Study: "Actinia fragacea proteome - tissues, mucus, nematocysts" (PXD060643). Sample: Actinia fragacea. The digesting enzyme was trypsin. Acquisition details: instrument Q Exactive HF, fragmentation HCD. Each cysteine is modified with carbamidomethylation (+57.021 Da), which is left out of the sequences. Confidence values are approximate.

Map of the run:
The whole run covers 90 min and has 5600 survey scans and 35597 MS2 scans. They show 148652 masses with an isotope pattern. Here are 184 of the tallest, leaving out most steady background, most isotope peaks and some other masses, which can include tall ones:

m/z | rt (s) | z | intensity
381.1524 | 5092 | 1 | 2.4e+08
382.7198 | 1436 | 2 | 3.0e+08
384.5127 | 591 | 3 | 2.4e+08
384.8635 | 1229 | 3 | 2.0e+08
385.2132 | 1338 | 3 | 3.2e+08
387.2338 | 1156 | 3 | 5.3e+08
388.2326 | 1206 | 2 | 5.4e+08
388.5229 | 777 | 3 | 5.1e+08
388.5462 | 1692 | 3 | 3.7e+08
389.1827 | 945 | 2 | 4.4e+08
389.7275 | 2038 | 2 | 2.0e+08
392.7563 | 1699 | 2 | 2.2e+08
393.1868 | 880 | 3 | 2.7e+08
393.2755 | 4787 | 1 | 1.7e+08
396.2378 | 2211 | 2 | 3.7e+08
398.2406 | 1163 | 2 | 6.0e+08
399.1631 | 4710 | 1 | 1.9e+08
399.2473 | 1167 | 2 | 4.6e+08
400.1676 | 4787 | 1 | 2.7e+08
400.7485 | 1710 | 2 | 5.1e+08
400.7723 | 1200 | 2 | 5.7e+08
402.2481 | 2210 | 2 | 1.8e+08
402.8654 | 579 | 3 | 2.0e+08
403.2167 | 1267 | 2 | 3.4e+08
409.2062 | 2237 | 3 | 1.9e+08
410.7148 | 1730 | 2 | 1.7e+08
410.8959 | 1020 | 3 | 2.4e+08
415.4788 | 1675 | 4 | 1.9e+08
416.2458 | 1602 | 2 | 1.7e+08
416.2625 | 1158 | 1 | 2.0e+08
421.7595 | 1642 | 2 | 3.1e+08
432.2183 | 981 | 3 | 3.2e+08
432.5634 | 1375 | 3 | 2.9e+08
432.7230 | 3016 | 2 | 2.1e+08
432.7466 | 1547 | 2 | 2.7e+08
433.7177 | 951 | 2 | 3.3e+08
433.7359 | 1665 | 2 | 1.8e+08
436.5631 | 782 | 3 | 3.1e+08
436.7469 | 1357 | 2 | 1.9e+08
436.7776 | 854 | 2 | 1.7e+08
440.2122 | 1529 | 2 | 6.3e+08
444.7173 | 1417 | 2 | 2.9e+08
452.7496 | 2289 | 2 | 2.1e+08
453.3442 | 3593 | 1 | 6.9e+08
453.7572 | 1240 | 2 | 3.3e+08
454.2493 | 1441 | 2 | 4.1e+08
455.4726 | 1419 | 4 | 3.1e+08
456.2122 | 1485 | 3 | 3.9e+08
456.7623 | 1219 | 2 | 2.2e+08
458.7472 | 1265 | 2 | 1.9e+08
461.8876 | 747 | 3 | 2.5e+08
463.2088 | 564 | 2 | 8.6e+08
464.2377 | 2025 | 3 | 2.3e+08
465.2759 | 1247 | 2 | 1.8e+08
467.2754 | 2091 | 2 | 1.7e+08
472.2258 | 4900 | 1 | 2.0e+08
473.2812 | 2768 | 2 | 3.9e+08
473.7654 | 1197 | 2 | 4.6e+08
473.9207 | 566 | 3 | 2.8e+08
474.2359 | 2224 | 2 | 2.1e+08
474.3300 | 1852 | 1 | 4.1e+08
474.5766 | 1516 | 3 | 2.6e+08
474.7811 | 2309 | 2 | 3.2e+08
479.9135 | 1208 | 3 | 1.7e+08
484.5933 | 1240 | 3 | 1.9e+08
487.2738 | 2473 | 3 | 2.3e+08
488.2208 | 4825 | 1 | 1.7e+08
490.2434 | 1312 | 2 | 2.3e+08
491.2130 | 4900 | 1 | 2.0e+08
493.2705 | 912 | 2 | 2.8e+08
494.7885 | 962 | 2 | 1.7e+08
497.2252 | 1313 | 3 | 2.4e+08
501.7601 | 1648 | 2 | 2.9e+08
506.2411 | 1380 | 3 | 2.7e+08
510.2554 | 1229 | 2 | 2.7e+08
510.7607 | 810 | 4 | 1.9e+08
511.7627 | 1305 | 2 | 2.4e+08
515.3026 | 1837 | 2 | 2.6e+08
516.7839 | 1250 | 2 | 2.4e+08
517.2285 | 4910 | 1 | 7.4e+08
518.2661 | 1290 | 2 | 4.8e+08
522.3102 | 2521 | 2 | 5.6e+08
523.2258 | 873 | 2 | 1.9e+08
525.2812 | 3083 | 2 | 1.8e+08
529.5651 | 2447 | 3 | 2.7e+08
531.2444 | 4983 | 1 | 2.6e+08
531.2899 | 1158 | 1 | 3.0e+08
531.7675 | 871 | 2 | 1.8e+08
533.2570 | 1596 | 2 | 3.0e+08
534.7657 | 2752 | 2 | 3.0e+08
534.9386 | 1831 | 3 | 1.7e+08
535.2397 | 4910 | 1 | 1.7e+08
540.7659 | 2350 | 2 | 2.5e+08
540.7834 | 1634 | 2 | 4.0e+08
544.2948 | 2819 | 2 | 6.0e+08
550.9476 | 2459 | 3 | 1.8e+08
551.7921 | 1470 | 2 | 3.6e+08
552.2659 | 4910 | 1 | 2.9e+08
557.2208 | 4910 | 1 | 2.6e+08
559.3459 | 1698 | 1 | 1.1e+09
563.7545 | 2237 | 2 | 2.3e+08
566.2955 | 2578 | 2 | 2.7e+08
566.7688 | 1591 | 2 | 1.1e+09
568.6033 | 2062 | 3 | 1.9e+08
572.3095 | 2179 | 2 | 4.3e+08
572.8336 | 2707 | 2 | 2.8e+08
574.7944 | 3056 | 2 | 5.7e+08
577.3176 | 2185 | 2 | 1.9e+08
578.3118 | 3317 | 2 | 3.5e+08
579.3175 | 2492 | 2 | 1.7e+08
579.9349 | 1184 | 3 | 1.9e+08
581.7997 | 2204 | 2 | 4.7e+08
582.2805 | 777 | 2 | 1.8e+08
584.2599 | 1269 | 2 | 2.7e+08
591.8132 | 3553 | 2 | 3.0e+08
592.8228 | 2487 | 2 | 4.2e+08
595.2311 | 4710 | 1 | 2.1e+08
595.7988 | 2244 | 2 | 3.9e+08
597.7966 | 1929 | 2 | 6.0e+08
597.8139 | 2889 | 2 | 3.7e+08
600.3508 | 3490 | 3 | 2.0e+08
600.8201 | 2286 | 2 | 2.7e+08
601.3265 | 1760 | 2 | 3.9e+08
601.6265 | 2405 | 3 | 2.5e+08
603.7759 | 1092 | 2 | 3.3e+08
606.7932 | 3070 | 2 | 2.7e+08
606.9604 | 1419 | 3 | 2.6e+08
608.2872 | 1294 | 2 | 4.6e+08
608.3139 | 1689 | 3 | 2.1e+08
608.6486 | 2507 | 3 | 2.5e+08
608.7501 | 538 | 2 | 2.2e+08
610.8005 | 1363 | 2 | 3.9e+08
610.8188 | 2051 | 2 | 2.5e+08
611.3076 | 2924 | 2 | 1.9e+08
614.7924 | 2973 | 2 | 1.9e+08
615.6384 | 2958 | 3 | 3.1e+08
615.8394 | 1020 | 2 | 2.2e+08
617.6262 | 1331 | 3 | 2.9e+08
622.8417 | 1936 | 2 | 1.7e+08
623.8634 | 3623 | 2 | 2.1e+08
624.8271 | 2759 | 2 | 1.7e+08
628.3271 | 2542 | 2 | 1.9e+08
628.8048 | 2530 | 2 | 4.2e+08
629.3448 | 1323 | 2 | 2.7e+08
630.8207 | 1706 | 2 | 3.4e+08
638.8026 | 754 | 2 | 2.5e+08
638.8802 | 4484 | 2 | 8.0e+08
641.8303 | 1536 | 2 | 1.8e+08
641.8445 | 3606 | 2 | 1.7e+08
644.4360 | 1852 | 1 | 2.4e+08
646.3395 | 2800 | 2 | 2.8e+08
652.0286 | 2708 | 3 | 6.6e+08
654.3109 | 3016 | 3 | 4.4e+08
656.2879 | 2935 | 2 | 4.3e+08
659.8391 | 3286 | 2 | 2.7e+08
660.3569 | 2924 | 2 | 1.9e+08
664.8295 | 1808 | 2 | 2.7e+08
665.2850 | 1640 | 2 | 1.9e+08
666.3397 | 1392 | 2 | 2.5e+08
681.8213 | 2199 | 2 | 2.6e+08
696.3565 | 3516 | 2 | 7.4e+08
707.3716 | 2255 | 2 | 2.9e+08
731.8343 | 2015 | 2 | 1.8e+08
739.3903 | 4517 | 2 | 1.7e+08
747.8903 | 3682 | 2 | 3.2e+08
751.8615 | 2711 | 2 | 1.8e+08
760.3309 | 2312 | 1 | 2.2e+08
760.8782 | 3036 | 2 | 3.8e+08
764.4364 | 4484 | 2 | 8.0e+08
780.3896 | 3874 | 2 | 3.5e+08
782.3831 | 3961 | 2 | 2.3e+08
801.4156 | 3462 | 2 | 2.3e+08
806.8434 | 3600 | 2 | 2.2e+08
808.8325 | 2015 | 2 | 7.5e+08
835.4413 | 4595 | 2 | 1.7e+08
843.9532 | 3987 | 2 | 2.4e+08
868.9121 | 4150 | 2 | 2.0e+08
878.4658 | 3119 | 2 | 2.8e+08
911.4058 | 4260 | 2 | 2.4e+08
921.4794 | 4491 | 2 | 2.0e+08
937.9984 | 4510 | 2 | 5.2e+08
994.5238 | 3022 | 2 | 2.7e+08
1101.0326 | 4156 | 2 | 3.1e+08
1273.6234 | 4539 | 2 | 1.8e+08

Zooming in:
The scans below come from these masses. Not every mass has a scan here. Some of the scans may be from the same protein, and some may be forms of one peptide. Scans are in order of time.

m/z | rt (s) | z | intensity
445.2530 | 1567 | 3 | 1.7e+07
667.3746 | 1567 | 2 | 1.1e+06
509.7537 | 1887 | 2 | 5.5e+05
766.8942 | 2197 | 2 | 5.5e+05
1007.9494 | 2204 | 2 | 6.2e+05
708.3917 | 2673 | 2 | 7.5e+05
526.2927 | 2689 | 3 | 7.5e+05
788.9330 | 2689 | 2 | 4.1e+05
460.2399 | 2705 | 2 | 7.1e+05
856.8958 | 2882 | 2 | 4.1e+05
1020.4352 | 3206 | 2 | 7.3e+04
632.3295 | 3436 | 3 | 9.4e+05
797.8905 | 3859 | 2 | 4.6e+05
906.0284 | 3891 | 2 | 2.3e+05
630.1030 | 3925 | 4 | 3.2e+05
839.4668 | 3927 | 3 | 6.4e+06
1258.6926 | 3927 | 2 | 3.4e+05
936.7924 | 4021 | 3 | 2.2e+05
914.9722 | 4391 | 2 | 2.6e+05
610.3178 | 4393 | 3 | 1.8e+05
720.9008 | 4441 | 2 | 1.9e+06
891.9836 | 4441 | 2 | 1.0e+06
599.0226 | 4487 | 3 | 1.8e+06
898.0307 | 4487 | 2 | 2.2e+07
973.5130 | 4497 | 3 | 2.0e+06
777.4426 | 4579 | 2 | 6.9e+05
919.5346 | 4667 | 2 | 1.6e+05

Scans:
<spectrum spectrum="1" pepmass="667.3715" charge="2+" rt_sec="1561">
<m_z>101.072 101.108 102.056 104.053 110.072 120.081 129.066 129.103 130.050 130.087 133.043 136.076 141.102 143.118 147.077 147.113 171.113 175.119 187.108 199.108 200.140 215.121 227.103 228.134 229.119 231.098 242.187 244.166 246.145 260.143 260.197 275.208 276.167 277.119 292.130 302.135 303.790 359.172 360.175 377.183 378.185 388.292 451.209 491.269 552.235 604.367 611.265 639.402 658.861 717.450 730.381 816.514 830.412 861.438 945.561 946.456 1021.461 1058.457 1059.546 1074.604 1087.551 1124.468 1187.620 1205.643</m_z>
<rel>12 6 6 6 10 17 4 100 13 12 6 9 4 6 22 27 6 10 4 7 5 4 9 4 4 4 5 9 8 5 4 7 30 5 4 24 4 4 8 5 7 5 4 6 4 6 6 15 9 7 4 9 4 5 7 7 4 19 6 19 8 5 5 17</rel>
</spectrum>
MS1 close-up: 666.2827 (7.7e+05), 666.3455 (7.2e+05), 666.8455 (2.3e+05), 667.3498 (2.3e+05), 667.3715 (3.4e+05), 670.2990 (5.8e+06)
Rank 1: KMEEVLSELKK 0.90
Peak labels:
147.113  y1
275.208  y2
388.292  y3
604.367  y5
717.450  y6
816.514  y7
945.561  y8
1074.604  y9
1205.643  y10
260.143  b2
730.381  b6
946.456  b8
1059.546  b9
129.103  y1-H2O
130.087  y1-NH3
101.108  a1
658.861  precursor-NH3++
102.056  Imm-E
104.053  Imm-M

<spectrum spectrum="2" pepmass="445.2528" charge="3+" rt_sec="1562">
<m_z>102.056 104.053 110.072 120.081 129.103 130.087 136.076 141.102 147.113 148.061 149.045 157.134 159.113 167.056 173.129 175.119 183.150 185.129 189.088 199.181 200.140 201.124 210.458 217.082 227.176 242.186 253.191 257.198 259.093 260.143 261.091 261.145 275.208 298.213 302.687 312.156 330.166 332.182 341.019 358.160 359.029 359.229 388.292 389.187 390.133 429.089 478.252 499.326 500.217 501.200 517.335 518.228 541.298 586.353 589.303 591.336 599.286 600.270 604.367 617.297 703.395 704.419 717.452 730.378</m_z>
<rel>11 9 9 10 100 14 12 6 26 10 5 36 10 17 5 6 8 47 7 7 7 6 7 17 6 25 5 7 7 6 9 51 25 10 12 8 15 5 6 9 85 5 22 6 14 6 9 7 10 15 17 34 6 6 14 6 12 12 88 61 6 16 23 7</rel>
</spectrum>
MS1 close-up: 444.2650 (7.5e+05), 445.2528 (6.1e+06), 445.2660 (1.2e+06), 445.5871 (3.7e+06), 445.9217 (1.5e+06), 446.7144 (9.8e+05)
Same neutral mass as scan 1, in a different charge state and at about the same time. The peaks in common include scan 1's b2, b6, y1, y2, y3, y5 and y6.
Rank 1: KMEEVLSELKK 0.99
Peak labels:
147.113  y1
275.208  y2
388.292  y3
517.335  y4
604.367  y5
302.687  y5++
717.452  y6
359.229  y6++
260.143  b2
389.187  b3
518.228  b4
617.297  b5
730.378  b6
129.103  y1-H2O
130.087  y1-NH3
257.198  y2-H2O
499.326  y4-H2O
586.353  y5-H2O
500.217  b4-H2O
501.200  b4-NH3
599.286  b5-H2O
600.270  b5-NH3
589.303  a5
312.156  int. LSE-H2O
330.166  int. LSE
358.160  int. EEV
390.133  int. MEE
102.056  Imm-E
104.053  Imm-M

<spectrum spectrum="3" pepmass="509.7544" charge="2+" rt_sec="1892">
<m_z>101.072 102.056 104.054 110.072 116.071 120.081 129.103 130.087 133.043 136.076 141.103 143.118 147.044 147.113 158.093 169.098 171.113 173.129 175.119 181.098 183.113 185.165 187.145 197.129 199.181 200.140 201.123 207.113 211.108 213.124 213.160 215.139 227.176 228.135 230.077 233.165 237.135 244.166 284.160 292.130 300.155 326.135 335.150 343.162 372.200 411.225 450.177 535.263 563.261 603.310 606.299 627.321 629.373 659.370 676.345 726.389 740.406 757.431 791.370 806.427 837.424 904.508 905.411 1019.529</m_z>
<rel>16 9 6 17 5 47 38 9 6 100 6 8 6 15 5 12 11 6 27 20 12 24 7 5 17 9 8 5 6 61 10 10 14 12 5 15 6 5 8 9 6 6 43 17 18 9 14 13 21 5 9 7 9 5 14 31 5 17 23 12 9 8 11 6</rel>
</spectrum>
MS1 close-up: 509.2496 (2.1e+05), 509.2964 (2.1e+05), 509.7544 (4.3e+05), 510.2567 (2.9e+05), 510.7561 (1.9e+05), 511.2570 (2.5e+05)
Rank 1: LNDLIDCR 0.99
Peak labels:
175.119  y1
335.150  y2
450.177  y3
563.261  y4
676.345  y5
791.370  y6
905.411  y7
228.135  b2
343.162  b3
158.093  y1-NH3
211.108  b2-NH3
326.135  b3-NH3
200.140  a2
133.043  Imm-C(cam)

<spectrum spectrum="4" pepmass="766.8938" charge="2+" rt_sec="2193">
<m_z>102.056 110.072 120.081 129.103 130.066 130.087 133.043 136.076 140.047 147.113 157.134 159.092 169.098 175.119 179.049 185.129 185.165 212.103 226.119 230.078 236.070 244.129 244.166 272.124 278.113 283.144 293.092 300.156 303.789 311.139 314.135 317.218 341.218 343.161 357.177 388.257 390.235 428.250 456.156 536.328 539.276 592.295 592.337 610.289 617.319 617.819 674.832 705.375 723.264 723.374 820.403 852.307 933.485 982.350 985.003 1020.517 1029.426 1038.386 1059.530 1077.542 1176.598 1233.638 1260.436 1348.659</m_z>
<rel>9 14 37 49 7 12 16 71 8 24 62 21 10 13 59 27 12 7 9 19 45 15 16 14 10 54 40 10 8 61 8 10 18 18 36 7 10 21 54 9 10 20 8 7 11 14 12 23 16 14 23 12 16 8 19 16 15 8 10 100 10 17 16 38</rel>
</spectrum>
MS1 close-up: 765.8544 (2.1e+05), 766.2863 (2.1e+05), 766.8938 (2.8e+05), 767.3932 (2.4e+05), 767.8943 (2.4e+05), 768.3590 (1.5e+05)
Rank 1: not identified

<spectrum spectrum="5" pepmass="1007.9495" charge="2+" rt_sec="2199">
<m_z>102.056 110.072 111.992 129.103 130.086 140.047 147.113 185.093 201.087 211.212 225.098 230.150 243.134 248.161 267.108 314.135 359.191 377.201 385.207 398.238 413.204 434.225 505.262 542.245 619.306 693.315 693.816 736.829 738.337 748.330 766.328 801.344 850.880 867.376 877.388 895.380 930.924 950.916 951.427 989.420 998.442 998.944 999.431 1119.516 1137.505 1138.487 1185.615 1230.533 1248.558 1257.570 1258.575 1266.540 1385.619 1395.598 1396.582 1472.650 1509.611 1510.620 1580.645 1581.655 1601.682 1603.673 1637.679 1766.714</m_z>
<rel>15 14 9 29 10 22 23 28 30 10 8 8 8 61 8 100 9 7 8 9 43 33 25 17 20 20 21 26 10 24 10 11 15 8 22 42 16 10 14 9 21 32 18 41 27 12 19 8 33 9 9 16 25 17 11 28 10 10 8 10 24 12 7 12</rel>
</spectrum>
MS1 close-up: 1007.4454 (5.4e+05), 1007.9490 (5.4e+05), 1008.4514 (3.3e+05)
Rank 1: (+43.01)-AAEVESHEIEEENAGETK 0.70 or anything else 0.30
Peak labels:
147.113  y1
248.161  y2
377.201  y3
434.225  y4
505.262  y5
619.306  y6
877.388  y8
1119.516  y10
1248.558  y11
1385.619  y12
693.315  y12++
1472.650  y13
736.829  y13++
1601.682  y14
801.344  y14++
850.880  y15++
950.916  y17++
1138.487  b10
1396.582  b12
1510.620  b13
1581.655  b14
129.103  y1-H2O
130.086  y1-NH3
230.150  y2-H2O
359.191  y3-H2O
989.420  y9-NH3
1230.533  y11-H2O
998.944  precursor-H2O++
999.431  precursor-NH3++
201.087  int. AE
225.098  int. SH
243.134  int. EI
267.108  int. HE
102.056  Imm-E
110.072  Imm-H
693.816  y12++ iso1

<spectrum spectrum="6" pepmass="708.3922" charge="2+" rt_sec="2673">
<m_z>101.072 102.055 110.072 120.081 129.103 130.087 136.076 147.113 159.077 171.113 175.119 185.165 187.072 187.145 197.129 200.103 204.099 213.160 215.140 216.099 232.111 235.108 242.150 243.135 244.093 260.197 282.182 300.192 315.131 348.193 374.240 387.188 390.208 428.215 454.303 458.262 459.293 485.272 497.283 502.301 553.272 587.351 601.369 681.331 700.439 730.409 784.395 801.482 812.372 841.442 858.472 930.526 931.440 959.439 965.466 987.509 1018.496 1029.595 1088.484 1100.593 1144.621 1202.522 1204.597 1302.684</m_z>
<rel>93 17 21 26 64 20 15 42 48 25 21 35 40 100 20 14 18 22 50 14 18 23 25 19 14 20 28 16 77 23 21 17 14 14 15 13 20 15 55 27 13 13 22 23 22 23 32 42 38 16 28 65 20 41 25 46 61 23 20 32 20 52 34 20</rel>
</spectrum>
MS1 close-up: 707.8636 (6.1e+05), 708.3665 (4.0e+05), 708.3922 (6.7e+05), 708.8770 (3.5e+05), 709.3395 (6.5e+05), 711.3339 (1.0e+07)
Rank 1: IGTDVETLQAQIK 0.99
Peak labels:
147.113  y1
260.197  y2
459.293  y4
587.351  y5
700.439  y6
801.482  y7
930.526  y8
1029.595  y9
1144.621  y10
1302.684  y12
171.113  b2
387.188  b4
129.103  y1-H2O
130.087  y1-NH3
101.072  Imm-Q
102.055  Imm-E
Probable second peptide in the scan: VLSVSFGTEPPQR (2+), giving y1 175.119, b2 213.160, b3 300.192, y4 497.283, y7 784.395, y9 1018.496, y11 1204.597

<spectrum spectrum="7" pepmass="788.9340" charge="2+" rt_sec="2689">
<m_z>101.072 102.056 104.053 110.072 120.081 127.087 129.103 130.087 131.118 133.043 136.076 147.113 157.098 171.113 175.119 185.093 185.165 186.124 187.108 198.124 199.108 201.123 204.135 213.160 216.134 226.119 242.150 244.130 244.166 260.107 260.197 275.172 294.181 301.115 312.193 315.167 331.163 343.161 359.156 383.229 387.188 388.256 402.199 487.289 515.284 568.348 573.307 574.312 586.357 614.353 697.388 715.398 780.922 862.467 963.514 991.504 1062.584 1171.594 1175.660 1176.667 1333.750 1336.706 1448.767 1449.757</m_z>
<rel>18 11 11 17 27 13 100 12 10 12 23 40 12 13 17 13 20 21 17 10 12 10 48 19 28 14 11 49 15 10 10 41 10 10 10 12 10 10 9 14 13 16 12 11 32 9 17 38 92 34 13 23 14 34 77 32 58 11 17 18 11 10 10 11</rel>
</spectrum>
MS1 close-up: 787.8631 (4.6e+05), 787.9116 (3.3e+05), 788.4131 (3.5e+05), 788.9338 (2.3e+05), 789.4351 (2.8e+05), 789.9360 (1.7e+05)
Rank 1: KDSALVTFEPTLAGK 0.99
Peak labels:
147.113  y1
204.135  y2
275.172  y3
388.256  y4
586.357  y6
963.514  y9
1062.584  y10
1175.660  y11
1333.750  y13
1448.767  y14
244.130  b2
331.163  b3
402.199  b4
515.284  b5
614.353  b6
715.398  b7
862.467  b8
991.504  b9
129.103  y1-H2O
130.087  y1-NH3
186.124  y2-H2O
187.108  y2-NH3
568.348  y6-H2O
226.119  b2-H2O
697.388  b7-H2O
1171.594  b11-H2O
216.134  a2
487.289  a5
171.113  int. PT-CO
185.165  int. LV-CO
199.108  int. PT
201.123  int. VT
213.160  int. LV
242.150  int. LAG
294.181  int. PTL-H2O
312.193  int. PTL
383.229  int. PTLA
387.188  int. DSAL
102.056  Imm-E
120.081  Imm-F
1176.667  y11 iso1

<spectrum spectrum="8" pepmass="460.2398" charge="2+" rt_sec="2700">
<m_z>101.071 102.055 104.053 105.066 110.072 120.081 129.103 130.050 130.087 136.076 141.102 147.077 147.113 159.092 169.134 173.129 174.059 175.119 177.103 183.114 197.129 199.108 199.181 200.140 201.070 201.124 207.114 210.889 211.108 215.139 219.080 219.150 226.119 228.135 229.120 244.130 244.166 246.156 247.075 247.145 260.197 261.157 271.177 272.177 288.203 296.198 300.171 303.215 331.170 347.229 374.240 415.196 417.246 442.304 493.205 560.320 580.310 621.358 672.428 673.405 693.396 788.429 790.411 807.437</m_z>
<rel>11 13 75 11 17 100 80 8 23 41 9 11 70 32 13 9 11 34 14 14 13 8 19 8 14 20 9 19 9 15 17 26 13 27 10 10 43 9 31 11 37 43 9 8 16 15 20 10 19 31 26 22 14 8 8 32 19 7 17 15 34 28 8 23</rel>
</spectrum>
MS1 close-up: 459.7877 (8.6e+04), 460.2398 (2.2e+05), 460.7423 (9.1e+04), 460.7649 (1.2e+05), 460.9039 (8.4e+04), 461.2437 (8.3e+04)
Rank 1: MDIWLNK 0.99
Peak labels:
147.113  y1
261.157  y2
374.240  y3
560.320  y4
673.405  y5
788.429  y6
247.075  b2
129.103  y1-H2O
130.087  y1-NH3
244.130  y2-NH3
219.080  a2
415.196  int. DIW
104.053  Imm-M
159.092  Imm-W

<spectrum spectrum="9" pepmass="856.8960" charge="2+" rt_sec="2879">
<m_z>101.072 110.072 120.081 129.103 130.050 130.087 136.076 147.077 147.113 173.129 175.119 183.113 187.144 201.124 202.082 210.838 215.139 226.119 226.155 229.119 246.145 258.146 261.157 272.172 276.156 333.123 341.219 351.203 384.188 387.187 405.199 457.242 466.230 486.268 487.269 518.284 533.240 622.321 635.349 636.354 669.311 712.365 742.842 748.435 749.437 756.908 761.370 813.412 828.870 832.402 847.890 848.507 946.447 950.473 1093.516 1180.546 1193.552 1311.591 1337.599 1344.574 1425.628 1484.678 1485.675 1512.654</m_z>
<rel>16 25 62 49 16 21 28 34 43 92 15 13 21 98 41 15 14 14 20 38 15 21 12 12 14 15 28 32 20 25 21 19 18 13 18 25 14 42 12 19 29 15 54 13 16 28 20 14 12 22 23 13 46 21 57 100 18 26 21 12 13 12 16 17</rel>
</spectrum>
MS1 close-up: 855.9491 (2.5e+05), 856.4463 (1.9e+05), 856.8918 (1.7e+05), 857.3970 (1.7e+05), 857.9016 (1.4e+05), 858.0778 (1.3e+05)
Rank 1: SLSNMSFNANEIEEK 0.99
Peak labels:
147.113  y1
276.156  y2
405.199  y3
518.284  y4
761.370  y6
832.402  y7
946.447  y8
1093.516  y9
1180.546  y10
1311.591  y11
1425.628  y12
1512.654  y13
201.124  b2
533.240  b5
129.103  y1-H2O
130.087  y1-NH3
258.146  y2-H2O
387.187  y3-H2O
183.113  b2-H2O
384.188  b4-H2O
173.129  a2
847.890  precursor-H2O++
202.082  int. SN
333.123  int. SNM
120.081  Imm-F

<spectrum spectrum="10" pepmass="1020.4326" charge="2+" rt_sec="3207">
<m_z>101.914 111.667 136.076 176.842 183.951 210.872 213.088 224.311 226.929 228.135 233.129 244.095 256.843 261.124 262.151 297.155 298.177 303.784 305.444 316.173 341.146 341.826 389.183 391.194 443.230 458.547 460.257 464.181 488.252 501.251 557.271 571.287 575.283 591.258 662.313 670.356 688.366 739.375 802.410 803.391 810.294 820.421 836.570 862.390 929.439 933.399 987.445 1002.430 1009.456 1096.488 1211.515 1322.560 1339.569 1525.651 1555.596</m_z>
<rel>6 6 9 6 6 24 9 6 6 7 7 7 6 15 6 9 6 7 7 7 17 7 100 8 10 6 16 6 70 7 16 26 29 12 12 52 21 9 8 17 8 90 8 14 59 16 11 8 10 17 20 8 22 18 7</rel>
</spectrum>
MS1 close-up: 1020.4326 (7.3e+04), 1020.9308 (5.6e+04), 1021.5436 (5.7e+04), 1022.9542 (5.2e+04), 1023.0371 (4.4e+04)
Rank 1: SSPDQWQDSFAEAEAESR 0.99
Peak labels:
262.151  y2
391.194  y3
662.313  y6
862.390  y8
1009.456  y9
1096.488  y10
1211.515  y11
1339.569  y12
1525.651  y13
933.399  y16++

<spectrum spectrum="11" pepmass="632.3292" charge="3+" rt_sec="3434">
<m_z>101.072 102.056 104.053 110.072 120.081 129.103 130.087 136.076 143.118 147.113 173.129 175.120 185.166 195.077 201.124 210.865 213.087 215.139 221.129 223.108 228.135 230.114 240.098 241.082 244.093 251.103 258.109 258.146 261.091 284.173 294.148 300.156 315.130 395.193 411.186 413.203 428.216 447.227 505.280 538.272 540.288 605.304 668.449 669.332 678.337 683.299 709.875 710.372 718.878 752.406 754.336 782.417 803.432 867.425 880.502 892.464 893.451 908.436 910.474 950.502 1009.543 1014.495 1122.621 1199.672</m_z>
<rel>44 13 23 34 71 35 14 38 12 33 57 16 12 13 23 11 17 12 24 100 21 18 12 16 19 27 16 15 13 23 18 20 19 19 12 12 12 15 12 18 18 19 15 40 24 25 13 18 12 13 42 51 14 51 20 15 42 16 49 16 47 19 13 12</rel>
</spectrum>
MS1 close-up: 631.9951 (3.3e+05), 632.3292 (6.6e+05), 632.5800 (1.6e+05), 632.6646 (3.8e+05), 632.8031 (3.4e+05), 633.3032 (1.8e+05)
Rank 1: QESIQDALVQLEQQHK isolated at M+1 0.99
Peak labels:
147.113  y1
284.173  y2
540.288  y4
669.332  y5
782.417  y6
910.474  y7
1009.543  y8
505.280  y8++
1122.621  y9
718.878  y12++
258.109  b2
129.103  y1-H2O
130.087  y1-NH3
892.464  y7-H2O
893.451  y7-NH3
447.227  y7-NH3++
709.875  y12-H2O++
710.372  y12-NH3++
240.098  b2-H2O
241.082  b2-NH3
683.299  b6-H2O
754.336  b7-H2O
867.425  b8-H2O
101.072  a1
230.114  a2
173.129  int. SI-CO
201.124  int. SI
228.135  int. VQ
244.093  int. QD
300.156  int. DAL
315.130  int. QDA
428.216  int. IQDA
102.056  Imm-E
110.072  Imm-H

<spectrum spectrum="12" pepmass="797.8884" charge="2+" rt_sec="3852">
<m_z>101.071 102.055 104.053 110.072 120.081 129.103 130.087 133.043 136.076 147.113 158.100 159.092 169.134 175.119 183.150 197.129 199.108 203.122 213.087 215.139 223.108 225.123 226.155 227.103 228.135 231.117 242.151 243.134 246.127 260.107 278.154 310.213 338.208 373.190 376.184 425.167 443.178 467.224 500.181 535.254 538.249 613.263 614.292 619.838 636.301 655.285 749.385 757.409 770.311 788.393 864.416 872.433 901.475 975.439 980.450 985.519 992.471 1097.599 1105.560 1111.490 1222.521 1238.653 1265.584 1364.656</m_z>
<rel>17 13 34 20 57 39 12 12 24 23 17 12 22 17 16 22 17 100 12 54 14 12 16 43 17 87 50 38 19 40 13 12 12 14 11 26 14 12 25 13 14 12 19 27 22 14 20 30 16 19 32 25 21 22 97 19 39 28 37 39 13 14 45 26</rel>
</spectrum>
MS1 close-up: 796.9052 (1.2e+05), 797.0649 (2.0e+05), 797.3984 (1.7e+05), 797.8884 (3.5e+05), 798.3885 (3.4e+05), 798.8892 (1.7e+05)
Rank 1: EILQMPIDFNSCK 0.95
Peak labels:
147.113  y1
655.285  y5
770.311  y6
980.450  y8
1111.490  y9
243.134  b2
129.103  y1-H2O
130.087  y1-NH3
1222.521  y10-NH3
225.123  b2-H2O
338.208  b3-H2O
102.055  a1
215.139  a2
373.190  int. LQM
376.184  int. IDF
101.071  Imm-Q
104.053  Imm-M
120.081  Imm-F
133.043  Imm-C(cam)

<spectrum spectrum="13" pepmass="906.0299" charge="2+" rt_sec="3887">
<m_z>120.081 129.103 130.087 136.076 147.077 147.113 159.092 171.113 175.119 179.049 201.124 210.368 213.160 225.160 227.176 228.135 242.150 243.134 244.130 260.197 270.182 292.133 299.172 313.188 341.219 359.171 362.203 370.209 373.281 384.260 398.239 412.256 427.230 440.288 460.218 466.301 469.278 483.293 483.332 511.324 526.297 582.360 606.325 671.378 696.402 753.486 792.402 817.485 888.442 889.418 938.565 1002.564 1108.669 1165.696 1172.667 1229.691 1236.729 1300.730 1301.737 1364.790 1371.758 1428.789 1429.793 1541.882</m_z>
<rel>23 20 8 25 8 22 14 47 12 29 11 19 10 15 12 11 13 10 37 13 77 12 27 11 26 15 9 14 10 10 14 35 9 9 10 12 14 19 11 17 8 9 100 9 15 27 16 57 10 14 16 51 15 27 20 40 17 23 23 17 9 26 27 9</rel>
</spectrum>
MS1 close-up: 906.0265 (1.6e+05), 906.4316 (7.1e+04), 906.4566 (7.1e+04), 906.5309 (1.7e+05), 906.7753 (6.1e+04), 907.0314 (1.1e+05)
Rank 1: VAVLGAAGGIGQPM(+15.99)SLLLK 0.99
Peak labels:
147.113  y1
260.197  y2
373.281  y3
817.485  y7
1002.564  y9
1172.667  y11
1229.691  y12
1300.730  y13
1371.758  y14
1428.789  y15
1541.882  y16
171.113  b2
270.182  b3
440.288  b5
511.324  b6
582.360  b7
696.402  b9
129.103  y1-H2O
130.087  y1-NH3
753.486  y7-CH4SO
938.565  y9-CH4SO
1108.669  y11-CH4SO
1165.696  y12-CH4SO
1236.729  y13-CH4SO
1364.790  y15-CH4SO
483.332  a6
228.135  int. GGI
242.150  int. LGA
299.172  int. IGQ
313.188  int. LGAA
341.219  int. AVLG
671.378  int. PM(+15.99)SLLL
1301.737  y13 iso1
1429.793  y15 iso1

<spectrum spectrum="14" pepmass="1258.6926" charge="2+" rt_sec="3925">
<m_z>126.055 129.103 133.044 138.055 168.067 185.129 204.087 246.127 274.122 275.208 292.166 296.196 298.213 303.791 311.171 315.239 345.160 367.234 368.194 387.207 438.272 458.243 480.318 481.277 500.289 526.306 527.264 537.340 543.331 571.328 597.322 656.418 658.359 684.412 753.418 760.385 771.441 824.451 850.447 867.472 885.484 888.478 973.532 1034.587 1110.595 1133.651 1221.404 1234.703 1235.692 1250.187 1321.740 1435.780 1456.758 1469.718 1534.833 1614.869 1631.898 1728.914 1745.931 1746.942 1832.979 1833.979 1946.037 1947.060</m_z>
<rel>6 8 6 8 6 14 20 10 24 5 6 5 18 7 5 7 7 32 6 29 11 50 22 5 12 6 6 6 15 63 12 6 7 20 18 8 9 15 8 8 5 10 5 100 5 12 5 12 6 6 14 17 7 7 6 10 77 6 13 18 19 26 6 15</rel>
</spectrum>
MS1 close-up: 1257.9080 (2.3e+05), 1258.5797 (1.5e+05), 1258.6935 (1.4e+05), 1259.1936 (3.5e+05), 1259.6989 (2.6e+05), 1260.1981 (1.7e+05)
Rank 1: AIICIISNPVNSTVPIASEVYKK 0.99
Peak labels:
275.208  y2
438.272  y3
537.340  y4
753.418  y6
824.451  y7
1034.587  y9
1133.651  y10
1234.703  y11
1321.740  y12
1435.780  y13
1534.833  y14
1631.898  y15
1745.931  y16
1832.979  y17
1946.037  y18
973.532  y18++
185.129  b2
298.213  b3
458.243  b4
571.328  b5
684.412  b6
771.441  b7
885.484  b8
129.103  y1-H2O
1614.869  y15-NH3
1728.914  y16-NH3
867.472  b8-H2O
1746.942  b17-NH3
1833.979  b18-NH3
543.331  a5
656.418  a6
1250.187  precursor-NH3++
246.127  int. IC-CO
274.122  int. IC
292.166  int. YK
311.171  int. NPV
387.207  int. IIC
500.289  int. IICI
597.322  int. PIASEV
133.044  Imm-C(cam)

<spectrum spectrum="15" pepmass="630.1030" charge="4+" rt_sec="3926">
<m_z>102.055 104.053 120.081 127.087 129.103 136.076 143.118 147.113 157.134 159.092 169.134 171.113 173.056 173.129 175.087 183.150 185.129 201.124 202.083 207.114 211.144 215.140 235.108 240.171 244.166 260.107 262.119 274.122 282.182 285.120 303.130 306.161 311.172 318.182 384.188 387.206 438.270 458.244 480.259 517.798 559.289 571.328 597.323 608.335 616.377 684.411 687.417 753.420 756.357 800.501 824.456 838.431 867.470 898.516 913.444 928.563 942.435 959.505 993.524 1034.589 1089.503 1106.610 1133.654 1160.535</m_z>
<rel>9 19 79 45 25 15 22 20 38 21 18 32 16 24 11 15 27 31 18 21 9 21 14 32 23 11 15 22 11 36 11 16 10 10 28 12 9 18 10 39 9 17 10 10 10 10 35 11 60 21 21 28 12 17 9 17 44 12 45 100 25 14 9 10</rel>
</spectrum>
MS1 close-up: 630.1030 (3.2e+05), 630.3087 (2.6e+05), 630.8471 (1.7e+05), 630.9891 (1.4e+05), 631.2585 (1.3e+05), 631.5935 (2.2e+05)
Rank 1: AIICIISNPVNSTVPIASEVYKK isolated at M+1 0.90
Peak labels:
147.113  y1
438.270  y3
753.420  y6
824.456  y7
1034.589  y9
517.798  y9++
1133.654  y10
185.129  b2
458.244  b4
571.328  b5
684.411  b6
129.103  y1-H2O
867.470  b8-H2O
157.134  a2
282.182  int. PIA
285.120  int. NST-H2O
303.130  int. NST
311.172  int. NPV
387.206  int. IIC
597.323  int. PIASEV
102.055  Imm-E
136.076  Imm-Y

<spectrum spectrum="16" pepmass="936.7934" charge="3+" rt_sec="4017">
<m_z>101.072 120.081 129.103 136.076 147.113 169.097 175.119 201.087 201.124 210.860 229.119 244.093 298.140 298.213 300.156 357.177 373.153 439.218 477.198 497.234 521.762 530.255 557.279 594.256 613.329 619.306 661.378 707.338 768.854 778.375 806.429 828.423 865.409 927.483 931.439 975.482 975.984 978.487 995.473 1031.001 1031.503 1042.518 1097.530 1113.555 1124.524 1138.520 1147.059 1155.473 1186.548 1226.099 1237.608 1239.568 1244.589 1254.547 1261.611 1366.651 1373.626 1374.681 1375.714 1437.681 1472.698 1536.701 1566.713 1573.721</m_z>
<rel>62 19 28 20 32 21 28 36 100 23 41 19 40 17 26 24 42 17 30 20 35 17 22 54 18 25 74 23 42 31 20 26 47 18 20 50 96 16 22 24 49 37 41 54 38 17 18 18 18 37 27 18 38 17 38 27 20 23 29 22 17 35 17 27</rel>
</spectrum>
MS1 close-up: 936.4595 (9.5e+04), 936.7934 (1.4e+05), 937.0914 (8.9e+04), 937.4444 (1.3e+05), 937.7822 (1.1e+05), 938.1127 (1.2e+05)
Rank 1: DLQGTVDQ(+0.98)PSYEVINDELEPFNKR isolated at M+1 0.55 or DLQGTVDQPSYEVINDELEPFNKR isolated at M+2 0.35
Either deamidation, or the instrument picked a heavier isotope.
Peak labels for the leading candidate:
175.119  y1
661.378  y5
1261.611  y10
1374.681  y11
975.482  y16++
1097.530  y18++
1147.059  y19++
1226.099  y21++
229.119  b2
357.177  b3
1244.589  y10-NH3
1031.001  y17-H2O++
1031.503  y17-NH3++
1138.520  y19-NH3++
497.234  b5-H2O
201.124  a2
477.198  int. Q(+0.98)PSY
101.072  Imm-Q
120.081  Imm-F
136.076  Imm-Y
975.984  y16++ iso1

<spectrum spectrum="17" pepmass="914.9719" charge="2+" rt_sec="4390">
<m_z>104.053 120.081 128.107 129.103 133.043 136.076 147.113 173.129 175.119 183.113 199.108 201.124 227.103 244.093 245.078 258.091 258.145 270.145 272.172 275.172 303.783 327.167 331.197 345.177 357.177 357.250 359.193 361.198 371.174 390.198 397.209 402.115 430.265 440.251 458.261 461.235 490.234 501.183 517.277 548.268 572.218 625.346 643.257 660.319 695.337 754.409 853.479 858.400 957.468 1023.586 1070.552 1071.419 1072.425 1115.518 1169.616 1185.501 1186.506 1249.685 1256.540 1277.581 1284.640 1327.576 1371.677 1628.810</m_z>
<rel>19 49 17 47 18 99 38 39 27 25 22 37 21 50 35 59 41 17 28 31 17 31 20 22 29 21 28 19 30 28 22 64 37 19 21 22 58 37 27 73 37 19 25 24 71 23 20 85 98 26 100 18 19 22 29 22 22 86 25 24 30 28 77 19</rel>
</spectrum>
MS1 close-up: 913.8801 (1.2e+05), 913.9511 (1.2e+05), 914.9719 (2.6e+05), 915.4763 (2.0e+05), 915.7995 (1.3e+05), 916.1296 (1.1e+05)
Rank 1: VTSGLSDVIVYFSADQK 0.99
Peak labels:
147.113  y1
275.172  y2
390.198  y3
461.235  y4
548.268  y5
695.337  y6
858.400  y7
957.468  y8
1070.552  y9
1169.616  y10
1284.640  y11
1371.677  y12
1628.810  y15
201.124  b2
345.177  b4
458.261  b5
660.319  b7
129.103  y1-H2O
258.145  y2-NH3
183.113  b2-H2O
270.145  b3-H2O
327.167  b4-H2O
440.251  b5-H2O
173.129  a2
430.265  a5
244.093  int. DQ
359.193  int. TSGL
120.081  Imm-F
136.076  Imm-Y

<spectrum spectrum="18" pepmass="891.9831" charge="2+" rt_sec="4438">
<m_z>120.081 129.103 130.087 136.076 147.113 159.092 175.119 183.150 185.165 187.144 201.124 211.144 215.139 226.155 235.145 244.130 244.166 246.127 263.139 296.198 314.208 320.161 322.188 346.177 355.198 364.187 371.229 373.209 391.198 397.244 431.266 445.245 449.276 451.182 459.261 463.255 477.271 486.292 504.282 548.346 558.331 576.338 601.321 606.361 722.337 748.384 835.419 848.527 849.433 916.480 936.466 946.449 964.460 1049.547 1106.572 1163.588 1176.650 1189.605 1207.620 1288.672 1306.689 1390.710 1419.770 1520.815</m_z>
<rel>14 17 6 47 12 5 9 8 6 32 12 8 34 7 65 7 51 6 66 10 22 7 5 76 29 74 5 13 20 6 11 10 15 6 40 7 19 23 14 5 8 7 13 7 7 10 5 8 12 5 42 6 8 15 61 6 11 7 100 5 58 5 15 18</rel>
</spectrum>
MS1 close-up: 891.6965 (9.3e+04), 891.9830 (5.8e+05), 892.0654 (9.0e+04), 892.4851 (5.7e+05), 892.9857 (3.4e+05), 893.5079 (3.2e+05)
Rank 1: YVTIVTGLSTFDIEPK 0.99
Peak labels:
147.113  y1
244.166  y2
373.209  y3
486.292  y4
601.321  y5
748.384  y6
849.433  y7
936.466  y8
1049.547  y9
1106.572  y10
1207.620  y11
1306.689  y12
1419.770  y13
1520.815  y14
263.139  b2
364.187  b3
477.271  b4
576.338  b5
129.103  y1-H2O
130.087  y1-NH3
226.155  y2-H2O
355.198  y3-H2O
1189.605  y11-H2O
1288.672  y12-H2O
346.177  b3-H2O
459.261  b4-H2O
558.331  b5-H2O
235.145  a2
449.276  a4
548.346  a5
187.144  int. TI-CO
201.124  int. VT
215.139  int. TI
296.198  int. VTI-H2O
314.208  int. VTI
371.229  int. IVTG
451.182  int. STFD
120.081  Imm-F
136.076  Imm-Y

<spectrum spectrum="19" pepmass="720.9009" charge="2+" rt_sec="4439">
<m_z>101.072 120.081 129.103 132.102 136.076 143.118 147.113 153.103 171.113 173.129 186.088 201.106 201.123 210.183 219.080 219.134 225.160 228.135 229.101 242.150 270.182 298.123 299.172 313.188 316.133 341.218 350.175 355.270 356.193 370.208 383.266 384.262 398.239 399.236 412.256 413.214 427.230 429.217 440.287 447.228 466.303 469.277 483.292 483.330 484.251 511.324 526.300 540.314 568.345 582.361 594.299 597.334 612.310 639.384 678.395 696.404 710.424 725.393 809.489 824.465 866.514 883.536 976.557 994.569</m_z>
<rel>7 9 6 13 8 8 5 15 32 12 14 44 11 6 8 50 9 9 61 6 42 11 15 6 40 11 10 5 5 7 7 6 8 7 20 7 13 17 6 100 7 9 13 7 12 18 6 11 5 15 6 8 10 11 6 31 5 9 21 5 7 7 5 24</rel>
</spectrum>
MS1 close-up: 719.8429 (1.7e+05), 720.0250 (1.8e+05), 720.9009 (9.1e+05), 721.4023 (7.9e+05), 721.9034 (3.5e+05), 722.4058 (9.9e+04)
Compared with scan 13, the neutral mass is about 370.26 Da lighter. Shared peaks include scan 13's b2, b3, b5, b6, b7 and b9. Moved by the same mass: that scan's y7 to 447.228 (y4 here).
Rank 1: VAVLGAAGGIGQPMSL 0.99
Peak labels:
132.102  y1
219.134  y2
350.175  y3
447.228  y4
171.113  b2
270.182  b3
383.266  b4
440.287  b5
511.324  b6
582.361  b7
639.384  b8
696.404  b9
809.489  b10
866.514  b11
994.569  b12
201.123  y2-H2O
429.217  y4-H2O
153.103  b2-H2O
678.395  b9-H2O
976.557  b12-H2O
143.118  a2
355.270  a4
483.330  a6
186.088  int. GQ
201.106  int. PM-CO
219.080  int. MS
228.135  int. GGI
229.101  int. PM
242.150  int. LGA
298.123  int. PMS-H2O
299.172  int. IGQ
313.188  int. LGAA
316.133  int. PMS
341.218  int. AVLG
356.193  int. GIGQ
101.072  Imm-Q

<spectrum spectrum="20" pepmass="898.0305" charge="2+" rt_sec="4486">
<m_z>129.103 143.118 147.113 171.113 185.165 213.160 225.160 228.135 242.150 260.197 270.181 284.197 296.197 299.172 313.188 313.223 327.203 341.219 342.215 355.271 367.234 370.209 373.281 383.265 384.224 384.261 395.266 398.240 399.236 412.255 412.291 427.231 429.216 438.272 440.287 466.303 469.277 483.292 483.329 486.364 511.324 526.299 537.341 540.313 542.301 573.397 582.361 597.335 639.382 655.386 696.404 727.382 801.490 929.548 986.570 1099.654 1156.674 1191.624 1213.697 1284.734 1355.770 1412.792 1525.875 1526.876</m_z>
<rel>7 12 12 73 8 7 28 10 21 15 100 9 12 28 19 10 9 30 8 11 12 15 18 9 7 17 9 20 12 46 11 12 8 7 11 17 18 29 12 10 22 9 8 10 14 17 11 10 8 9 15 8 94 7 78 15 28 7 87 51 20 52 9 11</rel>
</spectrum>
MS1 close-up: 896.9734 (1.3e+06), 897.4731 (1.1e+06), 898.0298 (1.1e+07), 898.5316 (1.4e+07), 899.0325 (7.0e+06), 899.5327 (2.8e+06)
Relative to scan 13, the neutral mass is about 16.00 Da lighter. Recurring here: scan 13's b3, b5, b6, b7, b9, y1, y2 and y3. Shifted by that mass: that scan's y7 to 801.490, y9 to 986.570, y11 to 1156.674, y12 to 1213.697, y13 to 1284.734.
Rank 1: VAVLGAAGGIGQPMSLLLK 0.99
Peak labels:
147.113  y1
260.197  y2
373.281  y3
486.364  y4
573.397  y5
801.490  y7
929.548  y8
986.570  y9
1099.654  y10
1156.674  y11
1213.697  y12
1284.734  y13
1355.770  y14
1412.792  y15
1525.875  y16
171.113  b2
270.181  b3
383.265  b4
440.287  b5
511.324  b6
582.361  b7
639.382  b8
696.404  b9
129.103  y1-H2O
355.271  y3-H2O
143.118  a2
412.291  a5
483.329  a6
185.165  int. VL-CO
213.160  int. VL
228.135  int. GGI
242.150  int. LGA
284.197  int. AVL
299.172  int. IGQ
313.188  int. LGAA
341.219  int. AVLG
429.216  int. PMSL
542.301  int. PMSLL
655.386  int. PMSLLL
1526.876  y16 iso1

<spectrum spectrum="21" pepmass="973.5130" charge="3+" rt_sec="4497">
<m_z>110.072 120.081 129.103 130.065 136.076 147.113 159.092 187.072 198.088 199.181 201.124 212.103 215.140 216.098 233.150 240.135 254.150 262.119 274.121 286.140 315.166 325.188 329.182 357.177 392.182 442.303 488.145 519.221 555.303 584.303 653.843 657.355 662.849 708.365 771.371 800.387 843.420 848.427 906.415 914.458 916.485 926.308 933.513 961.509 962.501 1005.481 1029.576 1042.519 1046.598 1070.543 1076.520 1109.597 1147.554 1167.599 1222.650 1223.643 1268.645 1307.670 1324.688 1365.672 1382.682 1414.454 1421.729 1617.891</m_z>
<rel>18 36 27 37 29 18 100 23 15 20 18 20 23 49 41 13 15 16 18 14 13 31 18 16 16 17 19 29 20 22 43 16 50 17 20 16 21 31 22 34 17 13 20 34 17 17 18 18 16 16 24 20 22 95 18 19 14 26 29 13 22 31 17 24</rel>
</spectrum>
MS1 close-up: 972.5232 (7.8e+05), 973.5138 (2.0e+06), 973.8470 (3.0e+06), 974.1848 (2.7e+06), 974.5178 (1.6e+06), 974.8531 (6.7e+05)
Rank 1: QSPLVSHLALYDIVNTPGVAADLSHIST 0.90
Peak labels:
657.355  y6
329.182  y6++
843.420  y8
914.458  y9
1070.543  y11
1167.599  y12
584.303  y12++
1268.645  y13
1382.682  y14
216.098  b2
933.513  b9
1046.598  b10
1324.688  b12
662.849  b12++
1365.672  y14-NH3
198.088  b2-H2O
916.485  b9-NH3
1029.576  b10-NH3
1307.670  b12-NH3
653.843  b12-H2O++
1222.650  b24-H2O++
254.150  int. PGV
315.166  int. VNT
325.188  int. PGVA
357.177  int. VAAD
392.182  int. LYD
110.072  Imm-H
136.076  Imm-Y

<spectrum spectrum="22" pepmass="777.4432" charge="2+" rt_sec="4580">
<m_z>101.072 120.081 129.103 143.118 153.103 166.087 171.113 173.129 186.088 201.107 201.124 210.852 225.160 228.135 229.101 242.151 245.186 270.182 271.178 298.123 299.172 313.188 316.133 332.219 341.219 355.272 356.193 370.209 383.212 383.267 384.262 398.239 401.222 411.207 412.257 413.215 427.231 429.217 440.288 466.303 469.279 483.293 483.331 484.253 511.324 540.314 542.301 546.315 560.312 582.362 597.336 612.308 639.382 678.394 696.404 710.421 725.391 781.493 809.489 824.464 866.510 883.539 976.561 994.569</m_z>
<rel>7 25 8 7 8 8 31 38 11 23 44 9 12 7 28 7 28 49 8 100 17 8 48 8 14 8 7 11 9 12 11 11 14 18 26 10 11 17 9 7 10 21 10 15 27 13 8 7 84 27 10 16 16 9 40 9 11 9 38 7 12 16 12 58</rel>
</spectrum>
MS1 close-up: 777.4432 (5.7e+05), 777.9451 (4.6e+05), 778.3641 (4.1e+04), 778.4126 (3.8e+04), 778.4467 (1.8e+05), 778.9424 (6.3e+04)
Relative to scan 19, the neutral mass is about 113.08 Da heavier. Recurring here: scan 19's b5, b6, b7, b8, b9, b10, b11 and b12. Moved by the same mass: that scan's y1 to 245.186 (y2 here), y2 to 332.219 (y3 here), y4 to 560.312 (y5 here).
Rank 1: VAVLGAAGGIGQPMSLL 0.99
Peak labels:
245.186  y2
332.219  y3
560.312  y5
171.113  b2
270.182  b3
383.267  b4
440.288  b5
511.324  b6
582.362  b7
639.382  b8
696.404  b9
809.489  b10
866.510  b11
994.569  b12
542.301  y5-H2O
153.103  b2-H2O
678.394  b9-H2O
976.561  b12-H2O
143.118  a2
355.272  a4
483.331  a6
781.493  a10
186.088  int. AGG
228.135  int. GGI
242.151  int. LGA
298.123  int. PMS-H2O
299.172  int. IGQ
313.188  int. LGAA
316.133  int. PMS
341.219  int. AVLG
356.193  int. GIGQ
429.217  int. PMSL
101.072  Imm-Q

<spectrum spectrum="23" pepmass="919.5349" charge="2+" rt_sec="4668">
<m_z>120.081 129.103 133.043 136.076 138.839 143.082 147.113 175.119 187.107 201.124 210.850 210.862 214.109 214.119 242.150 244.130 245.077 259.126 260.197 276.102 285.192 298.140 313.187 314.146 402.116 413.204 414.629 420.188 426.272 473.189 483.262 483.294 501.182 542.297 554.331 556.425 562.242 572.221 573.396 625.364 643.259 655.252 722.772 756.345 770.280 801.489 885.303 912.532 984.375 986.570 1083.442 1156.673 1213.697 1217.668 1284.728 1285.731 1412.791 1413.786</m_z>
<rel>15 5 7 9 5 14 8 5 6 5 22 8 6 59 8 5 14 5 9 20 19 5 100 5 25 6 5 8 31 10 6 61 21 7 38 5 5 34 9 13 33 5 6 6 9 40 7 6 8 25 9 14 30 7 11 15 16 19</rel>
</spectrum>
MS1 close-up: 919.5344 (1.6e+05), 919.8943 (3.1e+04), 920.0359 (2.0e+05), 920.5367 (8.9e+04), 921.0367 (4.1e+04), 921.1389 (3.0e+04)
Relative to scan 20, the neutral mass is about 43.01 Da heavier. Shared peaks include that scan's y2, y5, y7, y9, y11, y12, y13 and y15. Moved by the same mass: that scan's b2 to 214.119, b3 to 313.187, b4 to 426.272, b5 to 483.294, b6 to 554.331.
Rank 1: (+43.01)-VAVLGAAGGIGQPMSLLLK 0.90
Peak labels:
147.113  y1
260.197  y2
573.396  y5
801.489  y7
986.570  y9
1156.673  y11
1213.697  y12
1284.728  y13
1412.791  y15
143.082  b1
214.119  b2
313.187  b3
426.272  b4
483.294  b5
554.331  b6
625.364  b7
129.103  y1-H2O
912.532  y8-NH3
285.192  a3
201.124  int. SL
242.150  int. LGA
542.297  int. PMSLL
1285.731  y13 iso1
1413.786  y15 iso1

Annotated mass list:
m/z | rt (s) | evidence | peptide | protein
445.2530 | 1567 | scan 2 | KMEEVLSELKK | Malate dehydrogenase (A0A6P8H4G2)
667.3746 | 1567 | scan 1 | KMEEVLSELKK | Malate dehydrogenase (A0A6P8H4G2)
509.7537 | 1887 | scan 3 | LNDLIDCR | Microtubule-actin cross-linking factor 1-like (A0A6P8IUX8)
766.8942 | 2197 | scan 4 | unknown | -
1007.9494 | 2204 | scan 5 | (+43.01)-AAEVESHEIEEENAGETK (uncertain) | Density-regulated protein (A0A6P8HLK4), if the peptide is right
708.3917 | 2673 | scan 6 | IGTDVETLQAQIK | Microtubule-actin cross-linking factor 1-like (A0A6P8IUX8)
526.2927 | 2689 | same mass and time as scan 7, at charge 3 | KDSALVTFEPTLAGK | Ectonucleoside triphosphate diphosphohydrolase 1-like (A0A6P8IZV8)
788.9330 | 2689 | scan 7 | KDSALVTFEPTLAGK | Ectonucleoside triphosphate diphosphohydrolase 1-like (A0A6P8IZV8)
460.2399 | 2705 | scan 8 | MDIWLNK | Microtubule-actin cross-linking factor 1-like (A0A6P8IUX8)
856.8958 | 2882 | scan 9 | SLSNMSFNANEIEEK | Microtubule-actin cross-linking factor 1-like (A0A6P8IUX8)
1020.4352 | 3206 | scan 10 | SSPDQWQDSFAEAEAESR | Microtubule-actin cross-linking factor 1-like (A0A6P8IUX8)
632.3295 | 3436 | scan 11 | QESIQDALVQLEQQHK isolated at M+1 | Microtubule-actin cross-linking factor 1-like (A0A6P8IUX8)
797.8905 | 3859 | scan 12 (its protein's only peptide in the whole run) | EILQMPIDFNSCK | Chloride channel protein 2-like (A0A6P8IYG9) (rests on one peptide)
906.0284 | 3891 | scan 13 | VAVLGAAGGIGQPM(+15.99)SLLLK | Malate dehydrogenase (A0A6P8H4G2)
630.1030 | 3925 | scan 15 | AIICIISNPVNSTVPIASEVYKK isolated at M+1 | Malate dehydrogenase (A0A6P8H4G2)
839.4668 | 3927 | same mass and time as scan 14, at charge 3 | AIICIISNPVNSTVPIASEVYKK | Malate dehydrogenase (A0A6P8H4G2)
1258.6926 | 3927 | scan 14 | AIICIISNPVNSTVPIASEVYKK | Malate dehydrogenase (A0A6P8H4G2)
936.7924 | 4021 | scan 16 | DLQGTVDQ(+0.98)PSYEVINDELEPFNKR isolated at M+1 (uncertain) | Microtubule-actin cross-linking factor 1-like (A0A6P8IUX8)
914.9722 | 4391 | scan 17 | VTSGLSDVIVYFSADQK | Heterogeneous nuclear ribonucleoprotein R-like (A0A6P8IKW7)
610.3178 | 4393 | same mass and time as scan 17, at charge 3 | VTSGLSDVIVYFSADQK | Heterogeneous nuclear ribonucleoprotein R-like (A0A6P8IKW7)
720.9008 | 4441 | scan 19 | VAVLGAAGGIGQPMSL | Malate dehydrogenase (A0A6P8H4G2)
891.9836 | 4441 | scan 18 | YVTIVTGLSTFDIEPK | Density-regulated protein (A0A6P8HLK4)
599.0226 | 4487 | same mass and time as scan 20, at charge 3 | VAVLGAAGGIGQPMSLLLK | Malate dehydrogenase (A0A6P8H4G2)
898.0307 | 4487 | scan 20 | VAVLGAAGGIGQPMSLLLK | Malate dehydrogenase (A0A6P8H4G2)
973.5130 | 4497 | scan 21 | QSPLVSHLALYDIVNTPGVAADLSHIST | Malate dehydrogenase (A0A6P8H4G2)
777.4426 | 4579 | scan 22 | VAVLGAAGGIGQPMSLL | Malate dehydrogenase (A0A6P8H4G2)
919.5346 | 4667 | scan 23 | (+43.01)-VAVLGAAGGIGQPMSLLLK | Malate dehydrogenase (A0A6P8H4G2)

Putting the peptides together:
- Scans 1, 2, 13, 14, 15, 19, 20, 21, 22 and 23: 6 peptides of Malate dehydrogenase (LOC116287870, A0A6P8H4G2, Actinia tenebrosa). These scans cover residues 32-78, 140-162 and 320-330 of its 341 residues.
- Scans 3, 6, 8, 9, 10, 11 and 16: 7 peptides of Microtubule-actin cross-linking factor 1-like (LOC116304392, A0A6P8IUX8, Actinia tenebrosa). These scans cover residues 3235-3250, 4219-4236, 4354-4361, 4700-4712, 4908-4922, 5240-5246 and 5508-5531 of its 5568 residues.